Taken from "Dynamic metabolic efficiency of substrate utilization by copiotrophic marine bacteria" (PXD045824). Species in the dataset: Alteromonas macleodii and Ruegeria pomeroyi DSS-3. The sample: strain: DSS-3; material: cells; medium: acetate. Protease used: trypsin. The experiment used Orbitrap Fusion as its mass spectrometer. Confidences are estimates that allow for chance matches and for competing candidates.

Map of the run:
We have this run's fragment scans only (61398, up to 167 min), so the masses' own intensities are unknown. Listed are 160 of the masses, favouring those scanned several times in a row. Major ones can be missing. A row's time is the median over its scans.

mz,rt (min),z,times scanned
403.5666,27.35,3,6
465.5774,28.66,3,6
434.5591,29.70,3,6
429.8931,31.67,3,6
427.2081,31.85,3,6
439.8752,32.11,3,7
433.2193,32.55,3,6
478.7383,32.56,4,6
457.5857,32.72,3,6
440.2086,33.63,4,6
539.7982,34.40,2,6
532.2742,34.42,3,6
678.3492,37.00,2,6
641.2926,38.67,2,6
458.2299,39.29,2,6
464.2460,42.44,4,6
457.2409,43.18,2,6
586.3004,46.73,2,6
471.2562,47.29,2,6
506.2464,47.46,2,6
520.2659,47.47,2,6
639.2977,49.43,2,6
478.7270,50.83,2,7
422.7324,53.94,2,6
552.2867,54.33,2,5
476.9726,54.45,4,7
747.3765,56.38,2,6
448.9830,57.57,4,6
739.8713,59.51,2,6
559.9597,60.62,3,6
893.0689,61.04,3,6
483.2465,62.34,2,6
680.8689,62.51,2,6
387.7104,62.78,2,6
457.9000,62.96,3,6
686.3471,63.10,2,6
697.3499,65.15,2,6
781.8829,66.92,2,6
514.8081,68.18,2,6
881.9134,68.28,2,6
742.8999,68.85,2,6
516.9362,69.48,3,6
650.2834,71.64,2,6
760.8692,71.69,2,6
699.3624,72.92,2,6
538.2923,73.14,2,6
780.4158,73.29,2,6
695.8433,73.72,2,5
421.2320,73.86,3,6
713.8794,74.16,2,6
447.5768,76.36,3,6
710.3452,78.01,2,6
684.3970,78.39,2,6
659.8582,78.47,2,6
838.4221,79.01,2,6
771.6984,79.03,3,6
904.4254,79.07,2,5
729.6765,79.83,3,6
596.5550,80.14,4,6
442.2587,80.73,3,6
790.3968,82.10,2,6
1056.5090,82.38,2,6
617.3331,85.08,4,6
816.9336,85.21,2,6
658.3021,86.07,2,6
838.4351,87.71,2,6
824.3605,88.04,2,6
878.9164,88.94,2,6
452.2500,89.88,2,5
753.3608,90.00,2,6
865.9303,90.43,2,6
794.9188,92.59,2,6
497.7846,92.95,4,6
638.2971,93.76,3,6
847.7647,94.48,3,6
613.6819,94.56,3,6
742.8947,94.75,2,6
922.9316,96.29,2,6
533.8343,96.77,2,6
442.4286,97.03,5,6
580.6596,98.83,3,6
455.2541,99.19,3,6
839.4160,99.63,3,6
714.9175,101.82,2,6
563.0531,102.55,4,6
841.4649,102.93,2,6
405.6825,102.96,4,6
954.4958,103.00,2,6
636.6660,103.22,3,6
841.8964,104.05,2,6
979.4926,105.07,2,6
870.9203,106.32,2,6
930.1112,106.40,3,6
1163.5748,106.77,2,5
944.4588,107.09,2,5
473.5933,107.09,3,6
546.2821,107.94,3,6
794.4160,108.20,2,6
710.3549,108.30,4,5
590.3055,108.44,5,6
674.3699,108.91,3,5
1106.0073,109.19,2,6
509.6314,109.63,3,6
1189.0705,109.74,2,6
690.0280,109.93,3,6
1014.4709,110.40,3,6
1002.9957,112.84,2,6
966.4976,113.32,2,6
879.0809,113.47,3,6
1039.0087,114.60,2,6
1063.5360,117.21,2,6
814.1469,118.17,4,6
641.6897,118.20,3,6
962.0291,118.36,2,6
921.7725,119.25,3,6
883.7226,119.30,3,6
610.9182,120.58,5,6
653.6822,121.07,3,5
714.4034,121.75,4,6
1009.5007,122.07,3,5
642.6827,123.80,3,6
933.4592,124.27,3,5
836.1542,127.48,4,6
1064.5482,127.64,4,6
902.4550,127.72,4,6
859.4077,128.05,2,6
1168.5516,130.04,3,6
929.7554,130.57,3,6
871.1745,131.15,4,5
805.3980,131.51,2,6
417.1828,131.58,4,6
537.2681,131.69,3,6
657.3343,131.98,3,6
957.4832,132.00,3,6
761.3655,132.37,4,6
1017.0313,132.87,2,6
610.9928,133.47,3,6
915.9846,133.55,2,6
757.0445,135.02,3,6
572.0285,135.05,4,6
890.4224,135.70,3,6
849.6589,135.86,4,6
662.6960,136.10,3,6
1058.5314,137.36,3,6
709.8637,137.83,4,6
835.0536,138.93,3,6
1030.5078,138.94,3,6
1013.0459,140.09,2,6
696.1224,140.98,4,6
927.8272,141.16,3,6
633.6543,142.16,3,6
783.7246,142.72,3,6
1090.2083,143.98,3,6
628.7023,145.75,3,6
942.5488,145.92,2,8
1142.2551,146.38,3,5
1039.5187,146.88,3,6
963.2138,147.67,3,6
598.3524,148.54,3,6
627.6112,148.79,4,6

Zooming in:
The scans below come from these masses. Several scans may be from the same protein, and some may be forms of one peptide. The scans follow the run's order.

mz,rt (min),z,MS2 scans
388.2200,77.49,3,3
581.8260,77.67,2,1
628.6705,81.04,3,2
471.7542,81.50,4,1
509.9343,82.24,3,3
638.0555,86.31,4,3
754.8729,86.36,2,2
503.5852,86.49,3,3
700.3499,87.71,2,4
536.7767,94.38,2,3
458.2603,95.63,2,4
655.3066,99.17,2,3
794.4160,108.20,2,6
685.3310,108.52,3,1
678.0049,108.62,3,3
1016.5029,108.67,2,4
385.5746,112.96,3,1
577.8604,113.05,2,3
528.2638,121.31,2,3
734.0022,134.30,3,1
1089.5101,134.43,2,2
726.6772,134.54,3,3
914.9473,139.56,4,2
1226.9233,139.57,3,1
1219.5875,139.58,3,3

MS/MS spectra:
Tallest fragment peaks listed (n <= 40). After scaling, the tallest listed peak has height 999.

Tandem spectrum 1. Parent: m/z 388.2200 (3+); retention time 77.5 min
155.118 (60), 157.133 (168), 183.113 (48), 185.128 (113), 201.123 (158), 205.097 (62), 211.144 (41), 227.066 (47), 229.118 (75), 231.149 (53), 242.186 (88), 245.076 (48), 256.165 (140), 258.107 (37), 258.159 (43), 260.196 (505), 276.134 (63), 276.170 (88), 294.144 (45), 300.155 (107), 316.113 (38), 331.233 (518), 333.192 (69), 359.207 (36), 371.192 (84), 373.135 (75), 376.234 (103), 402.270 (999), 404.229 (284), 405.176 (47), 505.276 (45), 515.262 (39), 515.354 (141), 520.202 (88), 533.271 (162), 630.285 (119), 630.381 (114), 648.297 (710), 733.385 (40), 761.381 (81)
Identified fragments: 157.133 = internal-LA-CO | 185.128 = internal-LA | 201.123 = internal-DL-CO | 205.097 = internal-FG | 227.066 = internal-ED-H2O | 229.118 = internal-DL | 242.186 = y2-H2O | 245.076 = internal-ED | 256.165 = internal-LAA | 258.107 = internal-GAE | 258.159 = b2-H2O | 260.196 = y2 | 276.134 = internal-FGA | 276.170 = b2 | 300.155 = internal-DLA | 316.113 = internal-AED | 331.233 = y3 | 333.192 = b3 | 371.192 = internal-DLAA | 373.135 = internal-GAED | 376.234 = a4 | 402.270 = y4 | 404.229 = b4 | 405.176 = internal-FGAE | 505.276 = a5 | 515.262 = b5-H2O | 515.354 = y5 | 533.271 = b5 | 630.285 = b6-H2O | 630.381 = y6 | 648.297 = b6 | 733.385 = a7 | 761.381 = b7
Peptide candidates: {"KFGAEDLAALK": "99%"}
Source protein: Trigger factor (tig, Q5LR43)

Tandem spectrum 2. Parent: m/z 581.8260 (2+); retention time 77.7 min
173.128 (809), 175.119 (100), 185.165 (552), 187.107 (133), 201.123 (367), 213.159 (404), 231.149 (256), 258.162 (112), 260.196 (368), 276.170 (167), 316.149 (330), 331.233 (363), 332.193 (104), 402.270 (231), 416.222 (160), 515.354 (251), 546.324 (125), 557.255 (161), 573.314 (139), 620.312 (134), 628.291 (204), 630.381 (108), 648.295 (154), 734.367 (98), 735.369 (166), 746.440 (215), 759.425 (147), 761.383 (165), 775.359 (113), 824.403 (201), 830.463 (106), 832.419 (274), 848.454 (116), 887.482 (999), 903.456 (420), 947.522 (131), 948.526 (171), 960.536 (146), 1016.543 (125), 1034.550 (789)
Same neutral mass as scan 1, at another charge and at about the same time. Shared peaks include scan 1's b2, b6, b7, y2, y3, y4, y5 and y6.
Identified fragments: 258.162 = b2-H2O | 260.196 = y2 | 276.170 = b2 | 331.233 = y3 | 402.270 = y4 | 515.354 = y5 | 573.314 = precursor-NH3++ | 630.381 = y6 | 648.295 = b6 | 759.425 = y7 | 761.383 = b7 | 830.463 = y8 | 832.419 = b8 | 887.482 = y9 | 903.456 = b9 | 1016.543 = b10 | 1034.550 = y10
Peptide candidates: {"KFGAEDLAALK": "99%"}
Source protein: Trigger factor (tig, Q5LR43)

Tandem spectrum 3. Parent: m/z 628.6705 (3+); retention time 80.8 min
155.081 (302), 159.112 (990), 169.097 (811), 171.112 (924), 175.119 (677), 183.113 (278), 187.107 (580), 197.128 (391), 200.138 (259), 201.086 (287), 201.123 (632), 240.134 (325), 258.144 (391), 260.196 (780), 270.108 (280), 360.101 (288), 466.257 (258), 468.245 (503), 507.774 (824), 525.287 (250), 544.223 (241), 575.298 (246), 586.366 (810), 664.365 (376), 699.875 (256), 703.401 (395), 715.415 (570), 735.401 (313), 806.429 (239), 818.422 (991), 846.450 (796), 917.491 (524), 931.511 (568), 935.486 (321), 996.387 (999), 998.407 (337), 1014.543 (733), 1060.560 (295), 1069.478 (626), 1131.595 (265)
Identified fragments: 201.123 = a2 | 466.257 = y8++ | 468.245 = b4-H2O | 525.287 = b10-NH3++ | 664.365 = b6-H2O | 699.875 = y13++ | 703.401 = y6 | 735.401 = b7-H2O | 806.429 = b8-H2O | 818.422 = y7 | 931.511 = y8 | 935.486 = b9-H2O | 1060.560 = y9 | 1131.595 = y10
Peptide candidates: {"EVKEPVAAEIDDELAKK": "90%"}
Source protein: Trigger factor (tig, Q5LR43)

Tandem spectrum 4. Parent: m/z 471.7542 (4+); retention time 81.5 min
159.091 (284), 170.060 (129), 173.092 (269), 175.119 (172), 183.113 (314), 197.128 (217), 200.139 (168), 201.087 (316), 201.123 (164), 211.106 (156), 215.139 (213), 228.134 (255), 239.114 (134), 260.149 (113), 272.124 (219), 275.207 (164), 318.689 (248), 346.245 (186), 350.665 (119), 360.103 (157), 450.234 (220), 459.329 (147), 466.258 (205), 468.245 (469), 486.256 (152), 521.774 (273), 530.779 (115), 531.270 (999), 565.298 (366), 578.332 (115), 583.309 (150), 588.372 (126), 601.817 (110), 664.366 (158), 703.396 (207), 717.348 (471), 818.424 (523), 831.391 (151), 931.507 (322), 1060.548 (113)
The same neutral mass as scan 3, in a different charge state. Recurring here: scan 3's y6, y7, y8, y8++ and y9.
Identified fragments: 173.092 = internal-AE-CO | 197.128 = internal-PV | 200.139 = internal-AK | 201.087 = internal-AE | 201.123 = a2 | 211.106 = b2-H2O | 272.124 = internal-AAE | 275.207 = y2 | 346.245 = y3 | 360.103 = internal-DDE | 459.329 = y4 | 466.258 = y8++ | 468.245 = b4-H2O | 486.256 = b4 | 521.774 = y9-H2O++ | 530.779 = y9++ | 565.298 = b5-H2O | 583.309 = b5 | 588.372 = y5 | 601.817 = y11++ | 664.366 = b6-H2O | 703.396 = y6 | 818.424 = y7 | 931.507 = y8 | 1060.548 = y9
Peptide candidates: {"EVKEPVAAEIDDELAKK": "99%"}
Source protein: Trigger factor (tig, Q5LR43)

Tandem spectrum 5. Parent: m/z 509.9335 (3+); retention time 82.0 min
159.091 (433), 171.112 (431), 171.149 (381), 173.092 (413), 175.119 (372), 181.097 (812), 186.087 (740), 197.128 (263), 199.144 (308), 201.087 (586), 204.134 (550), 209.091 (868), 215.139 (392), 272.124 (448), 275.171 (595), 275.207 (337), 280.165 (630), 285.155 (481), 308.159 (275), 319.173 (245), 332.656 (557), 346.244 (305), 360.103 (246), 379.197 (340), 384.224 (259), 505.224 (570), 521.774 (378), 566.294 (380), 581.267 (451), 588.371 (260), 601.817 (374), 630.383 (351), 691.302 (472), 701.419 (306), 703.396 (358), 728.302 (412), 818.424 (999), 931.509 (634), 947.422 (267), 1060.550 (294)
Relative to scan 4, this peptide measures about 356.21 Da lighter. Recurring here: that scan's y2, y3, y5, y6, y7, y8, y9 and y11++.
Identified fragments: 209.091 = b2-H2O | 272.124 = internal-AAE | 275.207 = y2 | 308.159 = b3-H2O | 346.244 = y3 | 360.103 = internal-DDE | 379.197 = b4-H2O | 521.774 = y9-H2O++ | 566.294 = y10++ | 588.371 = y5 | 601.817 = y11++ | 703.396 = y6 | 818.424 = y7 | 931.509 = y8 | 1060.550 = y9
Peptide candidates: {"EPVAAEIDDELAKK": "99%"}
Source protein: Trigger factor (tig, Q5LR43)

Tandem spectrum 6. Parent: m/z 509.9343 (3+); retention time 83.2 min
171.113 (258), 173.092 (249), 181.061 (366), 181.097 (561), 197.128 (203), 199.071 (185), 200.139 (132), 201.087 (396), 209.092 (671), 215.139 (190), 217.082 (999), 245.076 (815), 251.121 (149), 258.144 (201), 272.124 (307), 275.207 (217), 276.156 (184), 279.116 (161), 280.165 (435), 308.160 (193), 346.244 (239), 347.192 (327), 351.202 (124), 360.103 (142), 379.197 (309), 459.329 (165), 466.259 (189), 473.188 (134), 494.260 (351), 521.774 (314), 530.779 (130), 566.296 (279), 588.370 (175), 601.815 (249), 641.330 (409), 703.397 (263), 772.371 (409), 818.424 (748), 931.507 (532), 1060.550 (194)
Same precursor as scan 5. The peaks in common include that scan's y3, y5, y6, y7, y8, y9, y10++ and y11++.
Identified fragments: 209.092 = b2-H2O | 272.124 = internal-AAE | 275.207 = y2 | 308.160 = b3-H2O | 346.244 = y3 | 360.103 = internal-DDE | 379.197 = b4-H2O | 459.329 = y4 | 466.259 = y8++ | 473.188 = internal-EIDD | 521.774 = y9-H2O++ | 530.779 = y9++ | 566.296 = y10++ | 588.370 = y5 | 601.815 = y11++ | 703.397 = y6 | 818.424 = y7 | 931.507 = y8 | 1060.550 = y9
Peptide candidates: {"EPVAAEIDDELAKK": "99%"}
Source protein: Trigger factor (tig, Q5LR43)
Likely co-fragmented peptide: DEMFFAEK, charge 2, m/z 508.72; its peaks: 245.076 = b2 | 276.156 = y2 | 347.192 = y3 | 494.260 = y4 | 641.330 = y5 | 772.371 = y6

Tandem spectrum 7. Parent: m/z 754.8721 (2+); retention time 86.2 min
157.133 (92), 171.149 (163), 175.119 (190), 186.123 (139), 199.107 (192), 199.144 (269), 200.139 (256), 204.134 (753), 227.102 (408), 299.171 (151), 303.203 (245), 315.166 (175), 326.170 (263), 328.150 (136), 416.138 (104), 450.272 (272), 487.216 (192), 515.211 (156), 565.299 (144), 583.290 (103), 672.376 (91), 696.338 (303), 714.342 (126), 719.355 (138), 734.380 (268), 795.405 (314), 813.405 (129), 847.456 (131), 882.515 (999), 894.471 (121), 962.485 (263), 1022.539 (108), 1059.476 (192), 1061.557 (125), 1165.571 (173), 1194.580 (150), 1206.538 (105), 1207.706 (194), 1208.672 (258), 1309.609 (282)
Identified fragments: 171.149 = internal-VV-CO | 186.123 = y2-H2O | 199.144 = internal-VV | 200.139 = b2 | 204.134 = y2 | 303.203 = y3 | 315.166 = b3 | 416.138 = internal-DGDQ | 450.272 = y4 | 487.216 = b5 | 565.299 = y5 | 696.338 = y6 | 714.342 = b7 | 719.355 = y13++ | 795.405 = y7 | 813.405 = b8 | 894.471 = y8 | 1022.539 = y9 | 1059.476 = b10 | 1194.580 = y11 | 1206.538 = b11 | 1309.609 = y12
Peptide candidates: {"AKDGDQVVMDFVGK": "99%"}
Source protein: Trigger factor (tig, Q5LR43)
Likely co-fragmented peptide: LGQFVDIGGTSGTVR, charge 2, m/z 753.90; its peaks: 175.119 = y1 | 299.171 = b3 | 734.380 = y8 | 962.485 = y10 | 1061.557 = y11

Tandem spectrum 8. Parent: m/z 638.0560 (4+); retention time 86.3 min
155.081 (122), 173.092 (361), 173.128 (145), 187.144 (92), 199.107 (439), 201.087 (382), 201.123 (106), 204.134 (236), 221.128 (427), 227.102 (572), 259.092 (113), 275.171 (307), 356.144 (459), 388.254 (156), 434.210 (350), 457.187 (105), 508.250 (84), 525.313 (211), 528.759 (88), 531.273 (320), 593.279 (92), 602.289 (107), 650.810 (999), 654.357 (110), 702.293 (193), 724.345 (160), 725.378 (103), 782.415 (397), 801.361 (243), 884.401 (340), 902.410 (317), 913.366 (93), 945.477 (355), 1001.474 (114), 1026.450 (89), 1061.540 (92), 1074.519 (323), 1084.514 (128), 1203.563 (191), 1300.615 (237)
Identified fragments: 173.092 = a2 | 173.128 = internal-VT-CO | 199.107 = internal-PE-CO | 201.087 = b2 | 201.123 = internal-VT | 204.134 = y2 | 227.102 = internal-PE | 259.092 = internal-EE | 275.171 = y3 | 356.144 = internal-PEE | 388.254 = y4 | 434.210 = y12+++ | 525.313 = y5 | 528.759 = y10-H2O++ | 593.279 = y11-H2O++ | 602.289 = y11++ | 650.810 = y12++ | 654.357 = y6 | 702.293 = b6 | 724.345 = y13++ | 782.415 = y8 | 801.361 = b7 | 884.401 = b15++ | 902.410 = b8 | 945.477 = y9 | 1001.474 = b9 | 1074.519 = y10 | 1084.514 = b10-H2O | 1203.563 = y11 | 1300.615 = y12
Peptide candidates: {"AEEEKDVTVTFPEEYGAEHLAGK": "99%"}
Source protein: Trigger factor (tig, Q5LR43)

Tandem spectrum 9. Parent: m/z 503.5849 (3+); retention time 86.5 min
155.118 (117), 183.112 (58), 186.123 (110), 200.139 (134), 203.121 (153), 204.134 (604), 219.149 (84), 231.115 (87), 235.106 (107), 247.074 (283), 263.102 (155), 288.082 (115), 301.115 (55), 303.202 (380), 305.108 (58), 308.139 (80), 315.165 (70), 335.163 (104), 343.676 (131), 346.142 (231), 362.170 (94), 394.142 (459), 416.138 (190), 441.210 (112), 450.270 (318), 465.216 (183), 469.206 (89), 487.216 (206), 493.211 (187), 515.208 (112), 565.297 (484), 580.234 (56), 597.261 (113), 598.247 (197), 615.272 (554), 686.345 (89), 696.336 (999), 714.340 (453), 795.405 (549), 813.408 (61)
The same neutral mass as scan 7, at another charge and at about the same time. Shared peaks include that scan's b7, b8, y2, y3, y4, y5, y6 and y7.
Identified fragments: 183.112 = b2-NH3 | 186.123 = y2-H2O | 200.139 = b2 | 203.121 = internal-VM-CO | 204.134 = y2 | 231.115 = internal-VM | 235.106 = b5-H2O++ | 247.074 = internal-MD | 263.102 = internal-DF | 288.082 = internal-DGD | 301.115 = internal-GDQ | 303.202 = y3 | 308.139 = b6++ | 315.165 = b3 | 346.142 = internal-VMD | 362.170 = internal-DFV | 394.142 = internal-MDF | 416.138 = internal-DGDQ | 450.270 = y4 | 469.206 = b5-H2O | 487.216 = b5 | 493.211 = internal-VMDF | 565.297 = y5 | 597.261 = b6-H2O | 598.247 = b6-NH3 | 615.272 = b6 | 686.345 = a7 | 696.336 = y6 | 714.340 = b7 | 795.405 = y7 | 813.408 = b8
Peptide candidates: {"AKDGDQVVMDFVGK": "99%"}
Source protein: Trigger factor (tig, Q5LR43)

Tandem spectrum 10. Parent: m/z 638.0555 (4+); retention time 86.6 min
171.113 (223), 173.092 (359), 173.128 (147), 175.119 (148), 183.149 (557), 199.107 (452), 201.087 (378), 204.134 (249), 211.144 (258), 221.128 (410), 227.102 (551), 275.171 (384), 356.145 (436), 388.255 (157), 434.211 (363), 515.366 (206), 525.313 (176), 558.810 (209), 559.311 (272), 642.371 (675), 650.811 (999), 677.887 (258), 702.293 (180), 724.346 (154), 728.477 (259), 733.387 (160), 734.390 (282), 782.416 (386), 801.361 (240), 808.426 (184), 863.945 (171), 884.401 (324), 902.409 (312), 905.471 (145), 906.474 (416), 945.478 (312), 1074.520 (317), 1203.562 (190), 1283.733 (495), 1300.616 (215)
Same precursor as scan 8 and at about the same time. The peaks in common include that scan's y8, y9, y10, y11, y12, y12++, y12+++ and y13++.
Identified fragments: 173.092 = a2 | 199.107 = internal-PE-CO | 201.087 = b2 | 204.134 = y2 | 227.102 = internal-PE | 275.171 = y3 | 356.145 = internal-PEE | 388.255 = y4 | 434.211 = y12+++ | 525.313 = y5 | 650.811 = y12++ | 702.293 = b6 | 724.346 = y13++ | 782.416 = y8 | 801.361 = b7 | 884.401 = b15++ | 902.409 = b8 | 945.478 = y9 | 1074.520 = y10 | 1203.562 = y11 | 1300.616 = y12
Peptide candidates: {"AEEEKDVTVTFPEEYGAEHLAGK": "99%"}
Source protein: Trigger factor (tig, Q5LR43)

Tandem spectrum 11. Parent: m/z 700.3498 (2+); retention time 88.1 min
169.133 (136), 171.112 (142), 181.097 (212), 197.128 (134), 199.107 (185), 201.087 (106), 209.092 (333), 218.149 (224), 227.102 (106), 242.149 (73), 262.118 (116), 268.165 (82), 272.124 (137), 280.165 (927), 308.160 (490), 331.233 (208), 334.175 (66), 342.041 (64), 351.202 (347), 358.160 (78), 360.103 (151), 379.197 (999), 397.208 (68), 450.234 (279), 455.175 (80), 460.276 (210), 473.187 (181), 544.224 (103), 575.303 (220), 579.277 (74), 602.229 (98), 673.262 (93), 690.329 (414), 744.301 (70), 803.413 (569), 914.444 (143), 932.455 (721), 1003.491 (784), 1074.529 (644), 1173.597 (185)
Compared with scan 5, the neutral mass is about 128.09 Da lighter. Shifted by that mass: that scan's y3 to 218.149 (y2 here), y5 to 460.276 (y4 here), y6 to 575.303 (y5 here), y7 to 690.329 (y6 here), y8 to 803.413 (y7 here).
Identified fragments: 169.133 = internal-PV-CO | 171.112 = internal-VA | 197.128 = internal-PV | 199.107 = a2 | 201.087 = internal-AE | 209.092 = b2-H2O | 218.149 = y2 | 227.102 = b2 | 242.149 = internal-VAA | 268.165 = internal-PVA | 272.124 = internal-AAE | 308.160 = b3-H2O | 331.233 = y3 | 358.160 = internal-EID | 360.103 = internal-DDE | 379.197 = b4-H2O | 397.208 = b4 | 450.234 = b5-H2O | 460.276 = y4 | 473.187 = internal-EIDD | 575.303 = y5 | 579.277 = b6-H2O | 690.329 = y6 | 803.413 = y7 | 914.444 = y8-H2O | 932.455 = y8 | 1003.491 = y9 | 1074.529 = y10 | 1173.597 = y11
Peptide candidates: {"EPVAAEIDDELAK": "99%"}
Source protein: Trigger factor (tig, Q5LR43)

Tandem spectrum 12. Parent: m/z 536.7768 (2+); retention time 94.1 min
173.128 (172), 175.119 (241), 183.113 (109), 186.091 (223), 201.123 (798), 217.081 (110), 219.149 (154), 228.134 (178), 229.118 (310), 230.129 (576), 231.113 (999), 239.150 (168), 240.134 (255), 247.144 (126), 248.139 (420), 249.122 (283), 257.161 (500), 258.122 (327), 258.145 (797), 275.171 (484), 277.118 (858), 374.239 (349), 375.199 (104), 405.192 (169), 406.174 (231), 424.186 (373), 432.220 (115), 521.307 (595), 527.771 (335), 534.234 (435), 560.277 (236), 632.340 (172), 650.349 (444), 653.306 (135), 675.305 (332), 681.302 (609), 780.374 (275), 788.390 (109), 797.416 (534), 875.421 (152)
Identified fragments: 219.149 = internal-FV-CO | 228.134 = internal-VQ | 247.144 = internal-FV | 248.139 = a2 | 249.122 = internal-FE-CO | 257.161 = y2-H2O | 258.122 = b2-H2O | 258.145 = y2-NH3 | 275.171 = y2 | 277.118 = internal-FE | 374.239 = y3 | 375.199 = internal-FVQ | 405.192 = b3-H2O | 406.174 = b3-NH3 | 424.186 = internal-FFE | 521.307 = y4 | 527.771 = precursor-H2O++ | 534.234 = b4-H2O | 632.340 = y5-H2O | 650.349 = y5 | 681.302 = b5-H2O | 780.374 = b6-H2O | 797.416 = y6
Peptide candidates: {"QFFEFVQK": "99%"}
Source protein: Trigger factor (tig, Q5LR43)
Likely co-fragmented peptide: DLLSETASLDQQER, charge 3, m/z 535.60; its peaks: 175.119 = y1 | 229.118 = b2 | 432.220 = y3 | 560.277 = y4 | 675.305 = y5 | 788.390 = y6 | 875.421 = y7

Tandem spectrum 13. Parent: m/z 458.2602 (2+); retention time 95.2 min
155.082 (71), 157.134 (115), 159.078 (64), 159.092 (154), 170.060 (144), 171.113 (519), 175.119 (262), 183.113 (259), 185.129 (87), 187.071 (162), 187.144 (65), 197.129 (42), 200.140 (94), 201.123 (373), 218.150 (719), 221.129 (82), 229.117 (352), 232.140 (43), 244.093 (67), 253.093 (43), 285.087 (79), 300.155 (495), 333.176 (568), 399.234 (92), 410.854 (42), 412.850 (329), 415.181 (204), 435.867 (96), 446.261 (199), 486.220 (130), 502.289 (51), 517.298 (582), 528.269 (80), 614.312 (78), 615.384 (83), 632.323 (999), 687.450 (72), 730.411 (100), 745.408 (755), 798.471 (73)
Identified fragments: 157.134 = internal-AL-CO | 159.078 = internal-DA-CO | 171.113 = b2 | 185.129 = internal-AL | 187.071 = internal-DA | 200.140 = y2-H2O | 201.123 = y2-NH3 | 218.150 = y2 | 229.117 = internal-LD | 300.155 = internal-LDA | 333.176 = y3 | 415.181 = internal-DALD | 446.261 = y4 | 517.298 = y5 | 614.312 = y6-H2O | 632.323 = y6 | 745.408 = y7
Peptide candidates: {"GLLDALDAK": "99%"}
Source protein: Trigger factor (tig, Q5LR43)

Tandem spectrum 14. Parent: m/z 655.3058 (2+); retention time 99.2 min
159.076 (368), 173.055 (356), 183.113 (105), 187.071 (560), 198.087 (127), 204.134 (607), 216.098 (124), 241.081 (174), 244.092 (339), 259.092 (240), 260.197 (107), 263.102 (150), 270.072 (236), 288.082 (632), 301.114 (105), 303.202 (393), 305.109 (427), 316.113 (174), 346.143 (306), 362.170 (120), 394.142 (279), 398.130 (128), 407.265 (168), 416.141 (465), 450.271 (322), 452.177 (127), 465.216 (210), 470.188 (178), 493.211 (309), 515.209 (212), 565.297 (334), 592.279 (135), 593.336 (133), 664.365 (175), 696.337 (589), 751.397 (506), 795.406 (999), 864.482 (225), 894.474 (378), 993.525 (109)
Against scan 7, this peptide measures about 199.13 Da lighter. The peaks in common include that scan's y2, y3, y4, y5, y6, y7 and y8. Shifted by that mass: that scan's b5 to 288.082 (b3 here), b7 to 515.209 (b5 here).
Identified fragments: 173.055 = b2 | 204.134 = y2 | 216.098 = internal-DQ-CO | 244.092 = internal-DQ | 263.102 = internal-DF | 270.072 = b3-H2O | 288.082 = b3 | 301.114 = internal-GDQ | 303.202 = y3 | 346.143 = internal-VMD | 362.170 = internal-DFV | 394.142 = internal-MDF | 398.130 = b4-H2O | 416.141 = b4 | 450.271 = y4 | 493.211 = internal-VMDF | 515.209 = b5 | 565.297 = y5 | 696.337 = y6 | 795.406 = y7 | 894.474 = y8
Peptide candidates: {"DGDQVVMDFVGK": "99%"}
Source protein: Trigger factor (tig, Q5LR43)

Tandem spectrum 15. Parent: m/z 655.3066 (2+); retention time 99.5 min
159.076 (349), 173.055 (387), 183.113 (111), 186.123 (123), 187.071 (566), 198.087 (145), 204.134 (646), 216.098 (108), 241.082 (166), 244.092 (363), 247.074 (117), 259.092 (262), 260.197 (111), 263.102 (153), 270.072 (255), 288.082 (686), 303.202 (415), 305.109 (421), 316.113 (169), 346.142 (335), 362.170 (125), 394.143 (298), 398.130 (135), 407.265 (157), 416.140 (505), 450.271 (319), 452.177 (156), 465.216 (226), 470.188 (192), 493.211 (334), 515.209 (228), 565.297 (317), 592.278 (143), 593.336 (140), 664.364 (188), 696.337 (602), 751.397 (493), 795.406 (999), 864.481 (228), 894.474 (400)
Same precursor as scan 14 and at about the same time. The peaks in common include that scan's b5, y2, y3, y4, y5, y6, y7 and y8.
Identified fragments: 173.055 = b2 | 186.123 = y2-H2O | 204.134 = y2 | 216.098 = internal-DQ-CO | 244.092 = internal-DQ | 247.074 = internal-MD | 263.102 = internal-DF | 270.072 = b3-H2O | 288.082 = b3 | 303.202 = y3 | 346.142 = internal-VMD | 362.170 = internal-DFV | 394.143 = internal-MDF | 398.130 = b4-H2O | 416.140 = b4 | 450.271 = y4 | 493.211 = internal-VMDF | 515.209 = b5 | 565.297 = y5 | 696.337 = y6 | 795.406 = y7 | 894.474 = y8
Peptide candidates: {"DGDQVVMDFVGK": "99%"}
Source protein: Trigger factor (tig, Q5LR43)

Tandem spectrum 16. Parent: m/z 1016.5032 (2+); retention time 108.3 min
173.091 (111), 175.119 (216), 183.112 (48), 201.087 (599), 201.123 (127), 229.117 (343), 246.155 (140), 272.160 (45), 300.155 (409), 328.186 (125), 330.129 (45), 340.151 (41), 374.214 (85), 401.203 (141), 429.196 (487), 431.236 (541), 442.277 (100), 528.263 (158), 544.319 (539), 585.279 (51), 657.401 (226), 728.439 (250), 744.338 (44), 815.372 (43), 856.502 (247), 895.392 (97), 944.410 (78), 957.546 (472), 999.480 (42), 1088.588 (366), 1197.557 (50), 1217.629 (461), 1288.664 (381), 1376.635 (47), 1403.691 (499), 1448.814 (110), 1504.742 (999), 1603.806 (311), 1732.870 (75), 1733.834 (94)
Identified fragments: 173.091 = a2 | 175.119 = y1 | 183.112 = internal-VT-H2O | 201.087 = b2 | 201.123 = internal-VT | 229.117 = internal-EV | 246.155 = y2 | 272.160 = a3 | 300.155 = b3 | 328.186 = internal-VEV | 374.214 = y3 | 401.203 = a4 | 429.196 = b4 | 431.236 = y4 | 528.263 = b5 | 544.319 = y5 | 657.401 = y6 | 728.439 = y7 | 744.338 = b7 | 815.372 = b8 | 856.502 = y8 | 944.410 = b9 | 957.546 = y9 | 1088.588 = y10 | 1217.629 = y11 | 1288.664 = y12 | 1403.691 = y13 | 1504.742 = y14 | 1603.806 = y15
Peptide candidates: {"AEVEVTDAEMTQAILGQAR": "99%"}
Source protein: Trigger factor (tig, Q5LR43)

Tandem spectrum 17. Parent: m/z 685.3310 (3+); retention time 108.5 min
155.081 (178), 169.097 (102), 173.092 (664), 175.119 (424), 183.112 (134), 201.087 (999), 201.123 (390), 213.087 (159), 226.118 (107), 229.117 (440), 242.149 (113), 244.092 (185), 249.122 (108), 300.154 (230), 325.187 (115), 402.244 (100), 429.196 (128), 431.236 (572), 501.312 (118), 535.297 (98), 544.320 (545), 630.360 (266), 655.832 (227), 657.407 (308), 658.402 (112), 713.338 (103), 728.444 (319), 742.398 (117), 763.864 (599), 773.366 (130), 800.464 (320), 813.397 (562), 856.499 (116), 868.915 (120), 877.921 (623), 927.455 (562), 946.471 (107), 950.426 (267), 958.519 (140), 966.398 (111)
Compared with scan 16, this peptide measures about 21.98 Da heavier. The peaks in common include scan 16's b3, b4, y1, y4, y5, y6, y7 and y8. Moved by the same mass: scan 16's b9 to 966.398.
Identified fragments: 173.092 = a2 | 175.119 = y1 | 183.112 = internal-VT-H2O | 201.087 = b2 | 201.123 = internal-VT | 229.117 = internal-EV | 300.154 = b3 | 429.196 = b4 | 431.236 = y4 | 544.320 = y5 | 655.832 = y12++ | 657.407 = y6 | 713.338 = y13++ | 728.444 = y7 | 763.864 = y14++ | 813.397 = y15++ | 856.499 = y8 | 868.915 = y16-H2O++ | 877.921 = y16++ | 927.455 = y17++ | 966.398 = b9
Peptide candidates: {"AEVEVTDAEMTQAILGQAR, carrying a sodium ion in place of a proton (+21.982 Da) at an undetermined site": "90%"}
Source protein: Trigger factor (tig, Q5LR43)

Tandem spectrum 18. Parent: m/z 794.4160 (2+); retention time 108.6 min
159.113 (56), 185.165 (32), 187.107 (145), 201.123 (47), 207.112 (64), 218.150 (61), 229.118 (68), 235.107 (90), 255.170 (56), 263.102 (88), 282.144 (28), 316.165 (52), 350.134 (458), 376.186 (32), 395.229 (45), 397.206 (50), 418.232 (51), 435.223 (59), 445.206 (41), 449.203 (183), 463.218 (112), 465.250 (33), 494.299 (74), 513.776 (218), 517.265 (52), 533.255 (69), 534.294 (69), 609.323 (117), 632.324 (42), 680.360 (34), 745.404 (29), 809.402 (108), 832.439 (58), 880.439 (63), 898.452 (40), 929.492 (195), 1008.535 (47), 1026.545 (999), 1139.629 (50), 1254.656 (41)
Identified fragments: 159.113 = a2 | 187.107 = b2 | 201.123 = y2-NH3 | 207.112 = internal-SF-CO | 218.150 = y2 | 229.118 = internal-DL | 235.107 = internal-SF | 263.102 = internal-FD | 282.144 = internal-PPS | 316.165 = b3-H2O | 350.134 = internal-SFD | 376.186 = internal-FDL | 395.229 = internal-LPPS | 418.232 = y4 | 449.203 = b4 | 463.218 = internal-SFDL | 465.250 = y9++ | 494.299 = internal-PPSLV | 513.776 = y10++ | 533.255 = y5 | 609.323 = internal-PPSLVD | 632.324 = y6 | 745.404 = y7 | 832.439 = y8 | 929.492 = y9 | 1008.535 = y10-H2O | 1026.545 = y10 | 1139.629 = y11 | 1254.656 = y12
Peptide candidates: {"VSFDLPPSLVDAEAK": "99%"}
Source protein: Trigger factor (tig, Q5LR43)

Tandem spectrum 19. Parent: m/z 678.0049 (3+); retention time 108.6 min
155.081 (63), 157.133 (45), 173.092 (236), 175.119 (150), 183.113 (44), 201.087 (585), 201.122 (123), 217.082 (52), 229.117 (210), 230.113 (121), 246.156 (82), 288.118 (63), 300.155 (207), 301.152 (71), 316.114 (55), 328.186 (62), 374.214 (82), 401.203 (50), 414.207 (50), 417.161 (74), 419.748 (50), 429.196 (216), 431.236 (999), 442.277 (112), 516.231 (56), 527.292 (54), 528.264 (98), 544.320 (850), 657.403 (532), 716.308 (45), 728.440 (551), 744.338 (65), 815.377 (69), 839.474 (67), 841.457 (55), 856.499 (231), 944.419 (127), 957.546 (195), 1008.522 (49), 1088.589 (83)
The same neutral mass as scan 16, at another charge and at about the same time. Recurring here: that scan's y3, y4, y5, y6, y7, y8, y9 and y10.
Identified fragments: 173.092 = a2 | 175.119 = y1 | 183.113 = internal-VT-H2O | 201.087 = b2 | 201.122 = internal-VT | 217.082 = internal-TD | 229.117 = internal-EV | 230.113 = internal-TQ | 246.156 = y2 | 288.118 = internal-TDA | 300.155 = b3 | 301.152 = internal-TQA | 316.114 = internal-DAE | 328.186 = internal-VEV | 374.214 = y3 | 401.203 = a4 | 414.207 = y4-NH3 | 417.161 = internal-TDAE | 429.196 = b4 | 431.236 = y4 | 527.292 = y5-NH3 | 528.264 = b5 | 544.320 = y5 | 657.403 = y6 | 728.440 = y7 | 744.338 = b7 | 815.377 = b8 | 839.474 = y8-NH3 | 856.499 = y8 | 944.419 = b9 | 957.546 = y9 | 1088.589 = y10
Peptide candidates: {"AEVEVTDAEMTQAILGQAR": "99%"}
Source protein: Trigger factor (tig, Q5LR43)

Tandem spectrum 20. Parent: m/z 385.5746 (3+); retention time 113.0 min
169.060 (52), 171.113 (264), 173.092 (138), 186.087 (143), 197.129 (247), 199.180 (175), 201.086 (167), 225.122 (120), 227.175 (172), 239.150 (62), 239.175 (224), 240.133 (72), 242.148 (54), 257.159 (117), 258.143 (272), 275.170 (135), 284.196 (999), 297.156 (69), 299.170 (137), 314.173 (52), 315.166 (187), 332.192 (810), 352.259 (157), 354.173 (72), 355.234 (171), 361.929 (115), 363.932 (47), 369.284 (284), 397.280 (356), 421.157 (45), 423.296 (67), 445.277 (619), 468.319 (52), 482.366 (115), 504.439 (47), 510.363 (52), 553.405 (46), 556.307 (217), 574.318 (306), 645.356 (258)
Identified fragments: 171.113 = b2 | 173.092 = internal-AE-CO | 186.087 = internal-GQ | 199.180 = internal-LL-CO | 201.086 = internal-AE | 227.175 = internal-LL | 257.159 = y2-H2O | 258.143 = y2-NH3 | 275.170 = y2 | 284.196 = b3 | 299.170 = internal-LGQ | 314.173 = y6-H2O++ | 315.166 = y3-NH3 | 332.192 = y3 | 369.284 = a4 | 397.280 = b4 | 445.277 = y4 | 482.366 = a5 | 510.363 = b5 | 556.307 = y5-H2O | 574.318 = y5 | 645.356 = y6
Peptide candidates: {"LGLLLAELGQK": "99%"}
Source protein: Trigger factor (tig, Q5LR43)

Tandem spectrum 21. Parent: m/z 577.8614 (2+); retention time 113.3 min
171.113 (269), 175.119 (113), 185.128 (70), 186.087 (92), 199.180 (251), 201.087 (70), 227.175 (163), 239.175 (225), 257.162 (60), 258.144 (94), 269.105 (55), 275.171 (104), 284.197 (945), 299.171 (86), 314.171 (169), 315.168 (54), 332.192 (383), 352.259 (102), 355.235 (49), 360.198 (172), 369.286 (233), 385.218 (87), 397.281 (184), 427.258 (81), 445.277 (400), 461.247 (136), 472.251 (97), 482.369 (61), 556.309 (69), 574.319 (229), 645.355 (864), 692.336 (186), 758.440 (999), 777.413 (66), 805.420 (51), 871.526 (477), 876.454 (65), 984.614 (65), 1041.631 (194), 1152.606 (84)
Same neutral mass as scan 20, at another charge and at about the same time. Recurring here: that scan's b2, b3, b4, y2, y3, y4, y5 and y6.
Identified fragments: 171.113 = b2 | 185.128 = internal-LA | 186.087 = internal-GQ | 199.180 = internal-LL-CO | 201.087 = internal-AE | 227.175 = internal-LL | 257.162 = y2-H2O | 258.144 = y2-NH3 | 275.171 = y2 | 284.197 = b3 | 299.171 = internal-LGQ | 314.171 = internal-LAE | 315.168 = y3-NH3 | 332.192 = y3 | 369.286 = a4 | 397.281 = b4 | 427.258 = y8-H2O++ | 445.277 = y4 | 556.309 = y5-H2O | 574.319 = y5 | 645.355 = y6 | 758.440 = y7 | 871.526 = y8 | 984.614 = y9 | 1041.631 = y10
Peptide candidates: {"LGLLLAELGQK": "99%"}
Source protein: Trigger factor (tig, Q5LR43)

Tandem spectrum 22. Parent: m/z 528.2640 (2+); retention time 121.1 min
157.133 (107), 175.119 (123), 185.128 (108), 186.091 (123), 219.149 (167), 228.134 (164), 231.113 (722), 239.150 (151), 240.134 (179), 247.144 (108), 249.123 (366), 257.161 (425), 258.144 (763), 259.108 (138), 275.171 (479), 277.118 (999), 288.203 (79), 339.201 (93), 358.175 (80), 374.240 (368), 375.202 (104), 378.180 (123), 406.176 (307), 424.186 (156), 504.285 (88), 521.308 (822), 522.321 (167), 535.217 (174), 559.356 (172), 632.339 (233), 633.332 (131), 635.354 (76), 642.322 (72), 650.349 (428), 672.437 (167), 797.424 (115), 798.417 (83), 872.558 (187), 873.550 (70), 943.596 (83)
Against scan 12, the neutral mass is about 17.03 Da lighter. Recurring here: scan 12's y2, y3, y4, y5 and y6.
Identified fragments: 219.149 = internal-FV-CO | 228.134 = internal-VQ | 231.113 = a2 | 247.144 = internal-FV | 249.123 = internal-FE-CO | 257.161 = y2-H2O | 258.144 = y2-NH3 | 259.108 = b2 | 275.171 = y2 | 277.118 = internal-FE | 374.240 = y3 | 375.202 = internal-FVQ | 378.180 = a3 | 406.176 = b3 | 424.186 = internal-FFE | 504.285 = y4-NH3 | 521.308 = y4 | 535.217 = b4 | 632.339 = y5-H2O | 650.349 = y5 | 797.424 = y6
Peptide candidates: {"[Gln->pyro-Glu]-QFFEFVQK": "99%"}
Source protein: Trigger factor (tig, Q5LR43)

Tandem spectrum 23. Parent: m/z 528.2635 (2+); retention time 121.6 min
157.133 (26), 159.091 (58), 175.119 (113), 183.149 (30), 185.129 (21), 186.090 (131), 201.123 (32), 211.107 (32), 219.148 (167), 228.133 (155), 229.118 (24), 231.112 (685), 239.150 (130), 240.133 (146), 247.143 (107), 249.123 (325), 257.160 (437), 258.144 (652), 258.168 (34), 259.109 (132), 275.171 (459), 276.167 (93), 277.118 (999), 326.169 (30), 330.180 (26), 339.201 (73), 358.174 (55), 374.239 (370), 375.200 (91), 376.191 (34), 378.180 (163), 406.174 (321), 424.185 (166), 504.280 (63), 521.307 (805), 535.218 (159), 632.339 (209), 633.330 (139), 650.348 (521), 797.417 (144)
Same precursor as scan 22. The peaks in common include that scan's b2, b3, b4, y2, y3, y4, y5 and y6.
Identified fragments: 219.148 = internal-FV-CO | 228.133 = internal-VQ | 231.112 = a2 | 247.143 = internal-FV | 249.123 = internal-FE-CO | 257.160 = y2-H2O | 258.144 = y2-NH3 | 259.109 = b2 | 275.171 = y2 | 277.118 = internal-FE | 374.239 = y3 | 375.200 = internal-FVQ | 378.180 = a3 | 406.174 = b3 | 424.185 = internal-FFE | 504.280 = y4-NH3 | 521.307 = y4 | 535.218 = b4 | 632.339 = y5-H2O | 650.348 = y5 | 797.417 = y6
Peptide candidates: {"[Gln->pyro-Glu]-QFFEFVQK": "99%"}
Source protein: Trigger factor (tig, Q5LR43)

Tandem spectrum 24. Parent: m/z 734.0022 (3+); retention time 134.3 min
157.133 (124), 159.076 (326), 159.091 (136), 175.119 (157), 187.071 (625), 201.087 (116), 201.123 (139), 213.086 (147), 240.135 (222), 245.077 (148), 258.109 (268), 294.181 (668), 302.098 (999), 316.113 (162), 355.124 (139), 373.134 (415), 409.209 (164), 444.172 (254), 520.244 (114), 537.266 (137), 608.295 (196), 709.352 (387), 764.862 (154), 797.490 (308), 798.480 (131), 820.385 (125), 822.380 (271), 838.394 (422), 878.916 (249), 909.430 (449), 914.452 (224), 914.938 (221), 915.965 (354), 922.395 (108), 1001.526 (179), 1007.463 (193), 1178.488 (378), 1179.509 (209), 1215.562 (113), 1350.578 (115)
Identified fragments: no assignments
Peptide candidates: unassigned

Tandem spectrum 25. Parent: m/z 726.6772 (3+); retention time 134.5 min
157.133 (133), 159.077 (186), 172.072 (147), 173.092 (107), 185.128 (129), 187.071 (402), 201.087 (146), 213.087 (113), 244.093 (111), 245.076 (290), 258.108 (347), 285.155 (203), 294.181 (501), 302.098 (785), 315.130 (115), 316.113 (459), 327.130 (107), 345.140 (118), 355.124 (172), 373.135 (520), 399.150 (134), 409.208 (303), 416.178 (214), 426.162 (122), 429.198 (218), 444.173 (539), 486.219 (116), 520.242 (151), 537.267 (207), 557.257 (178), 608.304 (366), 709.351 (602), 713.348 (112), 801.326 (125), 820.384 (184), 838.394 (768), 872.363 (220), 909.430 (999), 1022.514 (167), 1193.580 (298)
Identified fragments: 157.133 = internal-AI-CO | 159.077 = a2 | 172.072 = internal-GN | 173.092 = internal-TA | 185.128 = internal-AI | 187.071 = b2 | 201.087 = internal-EA | 244.093 = internal-QD | 245.076 = internal-DE | 258.108 = internal-DAA | 285.155 = internal-LGN | 294.181 = y2 | 302.098 = b3 | 315.130 = internal-AQD | 316.113 = internal-DEA | 345.140 = a4 | 355.124 = b4-H2O | 373.135 = b4 | 409.208 = y3 | 416.178 = a5 | 426.162 = b5-H2O | 429.198 = internal-AIDE | 444.173 = b5 | 520.242 = y4-NH3 | 537.267 = y4 | 557.257 = b6 | 608.304 = y5 | 709.351 = y6 | 801.326 = b8 | 820.384 = y7-H2O | 838.394 = y7 | 872.363 = b9 | 909.430 = y8 | 1022.514 = y9 | 1193.580 = y11
Peptide candidates: {"ADDAAIDEALGNLAETAQDFK": "99%"}
Source protein: Trigger factor (tig, Q5LR43)

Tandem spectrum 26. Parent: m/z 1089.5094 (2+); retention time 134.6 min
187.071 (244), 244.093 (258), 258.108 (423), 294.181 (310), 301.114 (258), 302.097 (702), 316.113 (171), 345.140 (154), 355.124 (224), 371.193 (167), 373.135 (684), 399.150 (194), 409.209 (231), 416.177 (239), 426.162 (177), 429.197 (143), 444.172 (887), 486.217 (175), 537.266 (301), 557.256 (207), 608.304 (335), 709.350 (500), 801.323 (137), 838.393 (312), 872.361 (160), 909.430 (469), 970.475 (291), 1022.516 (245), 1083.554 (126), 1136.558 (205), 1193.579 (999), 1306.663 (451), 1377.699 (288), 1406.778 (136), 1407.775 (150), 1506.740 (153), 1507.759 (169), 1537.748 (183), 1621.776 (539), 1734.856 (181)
Same neutral mass as scan 25, at another charge and at about the same time. Recurring here: scan 25's y3, y4, y5, y6, y7, y8, y9 and y11.
Identified fragments: 187.071 = b2 | 244.093 = internal-QD | 258.108 = internal-DAA | 294.181 = y2 | 302.097 = b3 | 316.113 = internal-DEA | 345.140 = a4 | 355.124 = b4-H2O | 371.193 = internal-DAAI | 373.135 = b4 | 409.209 = y3 | 416.177 = a5 | 426.162 = b5-H2O | 429.197 = internal-AIDE | 444.172 = b5 | 537.266 = y4 | 557.256 = b6 | 608.304 = y5 | 709.350 = y6 | 801.323 = b8 | 838.393 = y7 | 872.361 = b9 | 909.430 = y8 | 1022.516 = y9 | 1136.558 = y10 | 1193.579 = y11 | 1306.663 = y12 | 1377.699 = y13 | 1506.740 = y14 | 1621.776 = y15 | 1734.856 = y16
Peptide candidates: {"ADDAAIDEALGNLAETAQDFK": "99%"}
Source protein: Trigger factor (tig, Q5LR43)

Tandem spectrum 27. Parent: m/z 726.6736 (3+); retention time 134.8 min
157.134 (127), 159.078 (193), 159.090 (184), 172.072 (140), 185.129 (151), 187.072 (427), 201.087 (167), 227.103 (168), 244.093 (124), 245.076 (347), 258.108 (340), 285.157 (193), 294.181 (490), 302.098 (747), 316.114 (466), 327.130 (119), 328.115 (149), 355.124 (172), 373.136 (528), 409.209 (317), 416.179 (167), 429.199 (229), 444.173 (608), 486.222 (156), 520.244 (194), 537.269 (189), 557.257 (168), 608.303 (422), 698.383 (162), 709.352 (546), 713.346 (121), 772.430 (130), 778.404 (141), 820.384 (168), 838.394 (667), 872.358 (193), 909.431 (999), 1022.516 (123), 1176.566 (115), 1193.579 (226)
Same neutral mass as scan 26, at another charge and at about the same time. The peaks in common include scan 26's y3, y4, y5, y6, y7, y8, y9 and y11.
Identified fragments: 157.134 = internal-AI-CO | 159.078 = a2 | 172.072 = internal-GN | 185.129 = internal-AI | 187.072 = b2 | 201.087 = internal-EA | 244.093 = internal-QD | 245.076 = internal-DE | 258.108 = internal-DAA | 285.157 = internal-LGN | 294.181 = y2 | 302.098 = b3 | 316.114 = internal-DEA | 355.124 = b4-H2O | 373.136 = b4 | 409.209 = y3 | 416.179 = a5 | 429.199 = internal-AIDE | 444.173 = b5 | 520.244 = y4-NH3 | 537.269 = y4 | 557.257 = b6 | 608.303 = y5 | 709.352 = y6 | 820.384 = y7-H2O | 838.394 = y7 | 872.358 = b9 | 909.431 = y8 | 1022.516 = y9 | 1193.579 = y11
Peptide candidates: {"ADDAAIDEALGNLAETAQDFK": "90%"}
Source protein: Trigger factor (tig, Q5LR43)

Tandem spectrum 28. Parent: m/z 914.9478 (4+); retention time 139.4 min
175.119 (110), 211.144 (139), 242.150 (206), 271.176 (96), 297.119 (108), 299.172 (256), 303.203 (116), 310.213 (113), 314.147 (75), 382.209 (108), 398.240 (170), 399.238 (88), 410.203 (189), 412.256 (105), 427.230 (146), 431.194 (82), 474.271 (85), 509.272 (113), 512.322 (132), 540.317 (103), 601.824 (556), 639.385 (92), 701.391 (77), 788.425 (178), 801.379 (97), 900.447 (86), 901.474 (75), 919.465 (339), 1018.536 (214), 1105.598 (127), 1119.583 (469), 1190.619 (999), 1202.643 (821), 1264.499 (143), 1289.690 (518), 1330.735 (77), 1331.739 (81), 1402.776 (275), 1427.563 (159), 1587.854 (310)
Identified fragments: 303.203 = y3 | 310.213 = internal-PLV | 398.240 = internal-QLVG | 431.194 = internal-PGFE | 601.824 = y11++ | 1105.598 = y10 | 1202.643 = y11 | 1264.499 = b13 | 1427.563 = b14
Peptide candidates: {"VDGEAFEGGSAEDYPLVLGSNSFIPGFEEQLVGVK": "60%"}
Source protein: Trigger factor (tig, Q5LR43), if the peptide is right
Likely co-fragmented peptide: LQGGALVATVMSNLGLER, charge 2, m/z 915.00; its peaks: 175.119 = y1 | 242.150 = b2 | 299.172 = b3 | 427.230 = b5 | 474.271 = y4 | 540.317 = b6 | 639.385 = b7 | 701.391 = y6 | 788.425 = y7 | 919.465 = y8 | 1018.536 = y9 | 1119.583 = y10 | 1190.619 = y11 | 1289.690 = y12 | 1402.776 = y13 | 1587.854 = y16

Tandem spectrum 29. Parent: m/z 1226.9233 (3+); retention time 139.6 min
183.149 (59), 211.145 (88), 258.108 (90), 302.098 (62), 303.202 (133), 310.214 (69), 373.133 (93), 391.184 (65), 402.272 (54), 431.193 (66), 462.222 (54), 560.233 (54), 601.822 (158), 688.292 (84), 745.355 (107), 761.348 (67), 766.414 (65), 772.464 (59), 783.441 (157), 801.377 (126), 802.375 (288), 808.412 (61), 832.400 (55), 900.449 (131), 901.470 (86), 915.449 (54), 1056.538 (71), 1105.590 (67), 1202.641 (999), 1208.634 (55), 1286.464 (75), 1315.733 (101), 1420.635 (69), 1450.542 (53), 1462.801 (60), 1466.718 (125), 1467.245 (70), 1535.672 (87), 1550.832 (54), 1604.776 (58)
Identified fragments: 183.149 = internal-PL-CO | 211.145 = internal-PL | 258.108 = internal-EQ | 302.098 = internal-DGE | 303.202 = y3 | 310.214 = internal-PLV | 373.133 = internal-DGEA | 402.272 = y4 | 431.193 = internal-PGFE | 560.233 = internal-PGFEE | 601.822 = y11++ | 688.292 = internal-PGFEEQ | 766.414 = y14-H2O++ | 772.464 = y7 | 1105.590 = y10 | 1202.641 = y11 | 1286.464 = b13 | 1315.733 = y12 | 1462.801 = y13
Peptide candidates: {"VDGEAFEGGSAEDYPLVLGSNSFIPGFEEQLVGVK and a sodium ion in place of a proton (+21.982 Da), position not fixed by the fragments": "40%"}
Source protein: Trigger factor (tig, Q5LR43), if the peptide is right

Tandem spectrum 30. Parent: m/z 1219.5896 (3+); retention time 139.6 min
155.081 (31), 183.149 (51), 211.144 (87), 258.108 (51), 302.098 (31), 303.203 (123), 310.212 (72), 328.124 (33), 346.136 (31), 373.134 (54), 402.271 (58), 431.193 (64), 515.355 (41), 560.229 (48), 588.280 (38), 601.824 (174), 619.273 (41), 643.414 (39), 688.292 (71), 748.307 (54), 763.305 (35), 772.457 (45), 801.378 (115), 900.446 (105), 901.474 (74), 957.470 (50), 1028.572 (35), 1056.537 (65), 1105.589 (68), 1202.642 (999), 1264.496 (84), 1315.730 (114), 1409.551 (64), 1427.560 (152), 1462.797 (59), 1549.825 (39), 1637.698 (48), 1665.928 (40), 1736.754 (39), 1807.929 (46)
Identified fragments: 155.081 = internal-PG | 183.149 = internal-PL-CO | 211.144 = internal-PL | 258.108 = internal-EQ | 302.098 = internal-DGE | 303.203 = y3 | 310.212 = internal-PLV | 346.136 = internal-GSNS | 373.134 = internal-DGEA | 402.271 = y4 | 431.193 = internal-PGFE | 515.355 = y5 | 601.824 = y11++ | 619.273 = b6 | 643.414 = y6 | 688.292 = internal-PGFEEQ | 748.307 = b7 | 772.457 = y7 | 1105.589 = y10 | 1202.642 = y11 | 1264.496 = b13 | 1315.730 = y12 | 1409.551 = b14-H2O | 1427.560 = b14 | 1462.797 = y13 | 1549.825 = y14 | 1637.698 = b16 | 1736.754 = b17 | 1807.929 = y17
Peptide candidates: {"VDGEAFEGGSAEDYPLVLGSNSFIPGFEEQLVGVK": "99%"}
Source protein: Trigger factor (tig, Q5LR43)

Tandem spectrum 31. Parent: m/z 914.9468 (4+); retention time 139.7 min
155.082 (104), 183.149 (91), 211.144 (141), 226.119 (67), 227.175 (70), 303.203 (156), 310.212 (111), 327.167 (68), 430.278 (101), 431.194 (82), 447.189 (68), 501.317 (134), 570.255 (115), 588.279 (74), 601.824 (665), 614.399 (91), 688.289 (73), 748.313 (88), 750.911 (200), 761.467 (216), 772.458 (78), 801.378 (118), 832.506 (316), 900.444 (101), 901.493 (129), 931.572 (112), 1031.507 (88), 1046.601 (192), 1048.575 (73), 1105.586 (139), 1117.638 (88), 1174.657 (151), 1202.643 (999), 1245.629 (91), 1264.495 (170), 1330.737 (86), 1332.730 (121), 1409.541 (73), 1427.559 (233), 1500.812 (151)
Same neutral mass as scan 30, at another charge and at about the same time. Recurring here: scan 30's b7, b13, b14, y3, y7, y10, y11 and y11++.
Identified fragments: 155.082 = internal-PG | 183.149 = internal-PL-CO | 211.144 = internal-PL | 303.203 = y3 | 310.212 = internal-PLV | 431.194 = internal-PGFE | 601.824 = y11++ | 688.289 = internal-PGFEEQ | 748.313 = b7 | 772.458 = y7 | 901.493 = y8 | 1048.575 = y9 | 1105.586 = y10 | 1202.643 = y11 | 1264.495 = b13 | 1409.541 = b14-H2O | 1427.559 = b14
Peptide candidates: {"VDGEAFEGGSAEDYPLVLGSNSFIPGFEEQLVGVK": "90%"}
Source protein: Trigger factor (tig, Q5LR43)
Likely co-fragmented peptide: LLSPGYEEAALTPAGTGADVAFLAALAR, charge 3, m/z 915.82; its peaks: 227.175 = b2 | 430.278 = y4 | 501.317 = y5 | 614.399 = y6 | 761.467 = y7 | 832.506 = y8 | 931.572 = y9 | 1031.507 = b10 | 1046.601 = y10 | 1117.638 = y11 | 1174.657 = y12 | 1245.629 = b12 | 1332.730 = y14 | 1500.812 = y16

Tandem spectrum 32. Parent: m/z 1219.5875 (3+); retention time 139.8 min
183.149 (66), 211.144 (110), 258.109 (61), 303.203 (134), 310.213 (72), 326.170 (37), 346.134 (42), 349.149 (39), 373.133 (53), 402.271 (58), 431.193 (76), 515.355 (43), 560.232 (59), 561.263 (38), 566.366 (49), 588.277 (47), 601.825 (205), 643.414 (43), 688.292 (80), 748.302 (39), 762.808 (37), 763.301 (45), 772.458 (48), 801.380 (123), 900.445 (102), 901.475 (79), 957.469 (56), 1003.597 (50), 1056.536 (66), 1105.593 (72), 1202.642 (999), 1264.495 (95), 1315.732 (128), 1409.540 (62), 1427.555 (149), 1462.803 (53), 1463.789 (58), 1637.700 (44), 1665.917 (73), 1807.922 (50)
The same precursor as scan 30 and at about the same time. Recurring here: that scan's y6, y7, y10, y11, y11++, y12, y13 and y17.
Identified fragments: 183.149 = internal-PL-CO | 211.144 = internal-PL | 258.109 = internal-EQ | 303.203 = y3 | 310.213 = internal-PLV | 346.134 = internal-GSNS | 349.149 = internal-NSF | 373.133 = internal-DGEA | 402.271 = y4 | 431.193 = internal-PGFE | 515.355 = y5 | 560.232 = internal-PGFEE | 601.825 = y11++ | 643.414 = y6 | 688.292 = internal-PGFEEQ | 772.458 = y7 | 1105.593 = y10 | 1202.642 = y11 | 1264.495 = b13 | 1315.732 = y12 | 1409.540 = b14-H2O | 1427.555 = b14 | 1462.803 = y13 | 1637.700 = b16 | 1807.922 = y17
Peptide candidates: {"VDGEAFEGGSAEDYPLVLGSNSFIPGFEEQLVGVK": "90%"}
Source protein: Trigger factor (tig, Q5LR43)

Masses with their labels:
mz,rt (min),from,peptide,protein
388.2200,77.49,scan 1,KFGAEDLAALK,tig
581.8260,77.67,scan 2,KFGAEDLAALK,tig
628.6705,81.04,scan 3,EVKEPVAAEIDDELAKK,tig
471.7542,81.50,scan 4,EVKEPVAAEIDDELAKK,tig
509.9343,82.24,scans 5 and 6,EPVAAEIDDELAKK,tig
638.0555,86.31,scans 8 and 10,AEEEKDVTVTFPEEYGAEHLAGK,tig
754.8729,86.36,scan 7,AKDGDQVVMDFVGK,tig
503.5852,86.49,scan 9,AKDGDQVVMDFVGK,tig
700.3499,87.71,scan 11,EPVAAEIDDELAK,tig
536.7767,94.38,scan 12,QFFEFVQK,tig
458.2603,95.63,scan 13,GLLDALDAK,tig
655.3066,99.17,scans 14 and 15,DGDQVVMDFVGK,tig
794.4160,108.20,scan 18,VSFDLPPSLVDAEAK,tig
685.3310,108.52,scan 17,AEVEVTDAEMTQAILGQAR with a sodium ion in place of a proton (+21.982 Da) (unlocalised),tig
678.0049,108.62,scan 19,AEVEVTDAEMTQAILGQAR,tig
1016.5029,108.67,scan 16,AEVEVTDAEMTQAILGQAR,tig
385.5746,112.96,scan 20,LGLLLAELGQK,tig
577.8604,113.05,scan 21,LGLLLAELGQK,tig
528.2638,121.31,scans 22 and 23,[Gln->pyro-Glu]-QFFEFVQK,tig
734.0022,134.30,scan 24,unknown,-
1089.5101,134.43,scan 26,ADDAAIDEALGNLAETAQDFK,tig
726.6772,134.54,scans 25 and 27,ADDAAIDEALGNLAETAQDFK,tig
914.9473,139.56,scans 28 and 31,VDGEAFEGGSAEDYPLVLGSNSFIPGFEEQLVGVK,tig
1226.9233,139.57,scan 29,"VDGEAFEGGSAEDYPLVLGSNSFIPGFEEQLVGVK, carrying a sodium ion in place of a proton (+21.982 Da) at an undetermined site (only a guess)","tig, if the peptide is right"
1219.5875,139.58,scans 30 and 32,VDGEAFEGGSAEDYPLVLGSNSFIPGFEEQLVGVK,tig

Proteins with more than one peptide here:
- Scans 1, 2, 3, 4, 5, 6, 7, 8, 9, 10, 11, 12, 13, 14, 15, 16, 17, 18, 19, 20, 21, 22, 23, 25, 26, 27, 30, 31 and 32: 14 peptides of Trigger factor (tig, Q5LR43). These scans cover residues 134-154, 162-233, 243-269, 291-314, 352-381 and 389-396 of its 443 residues. Scans 28 and 29 may belong here too.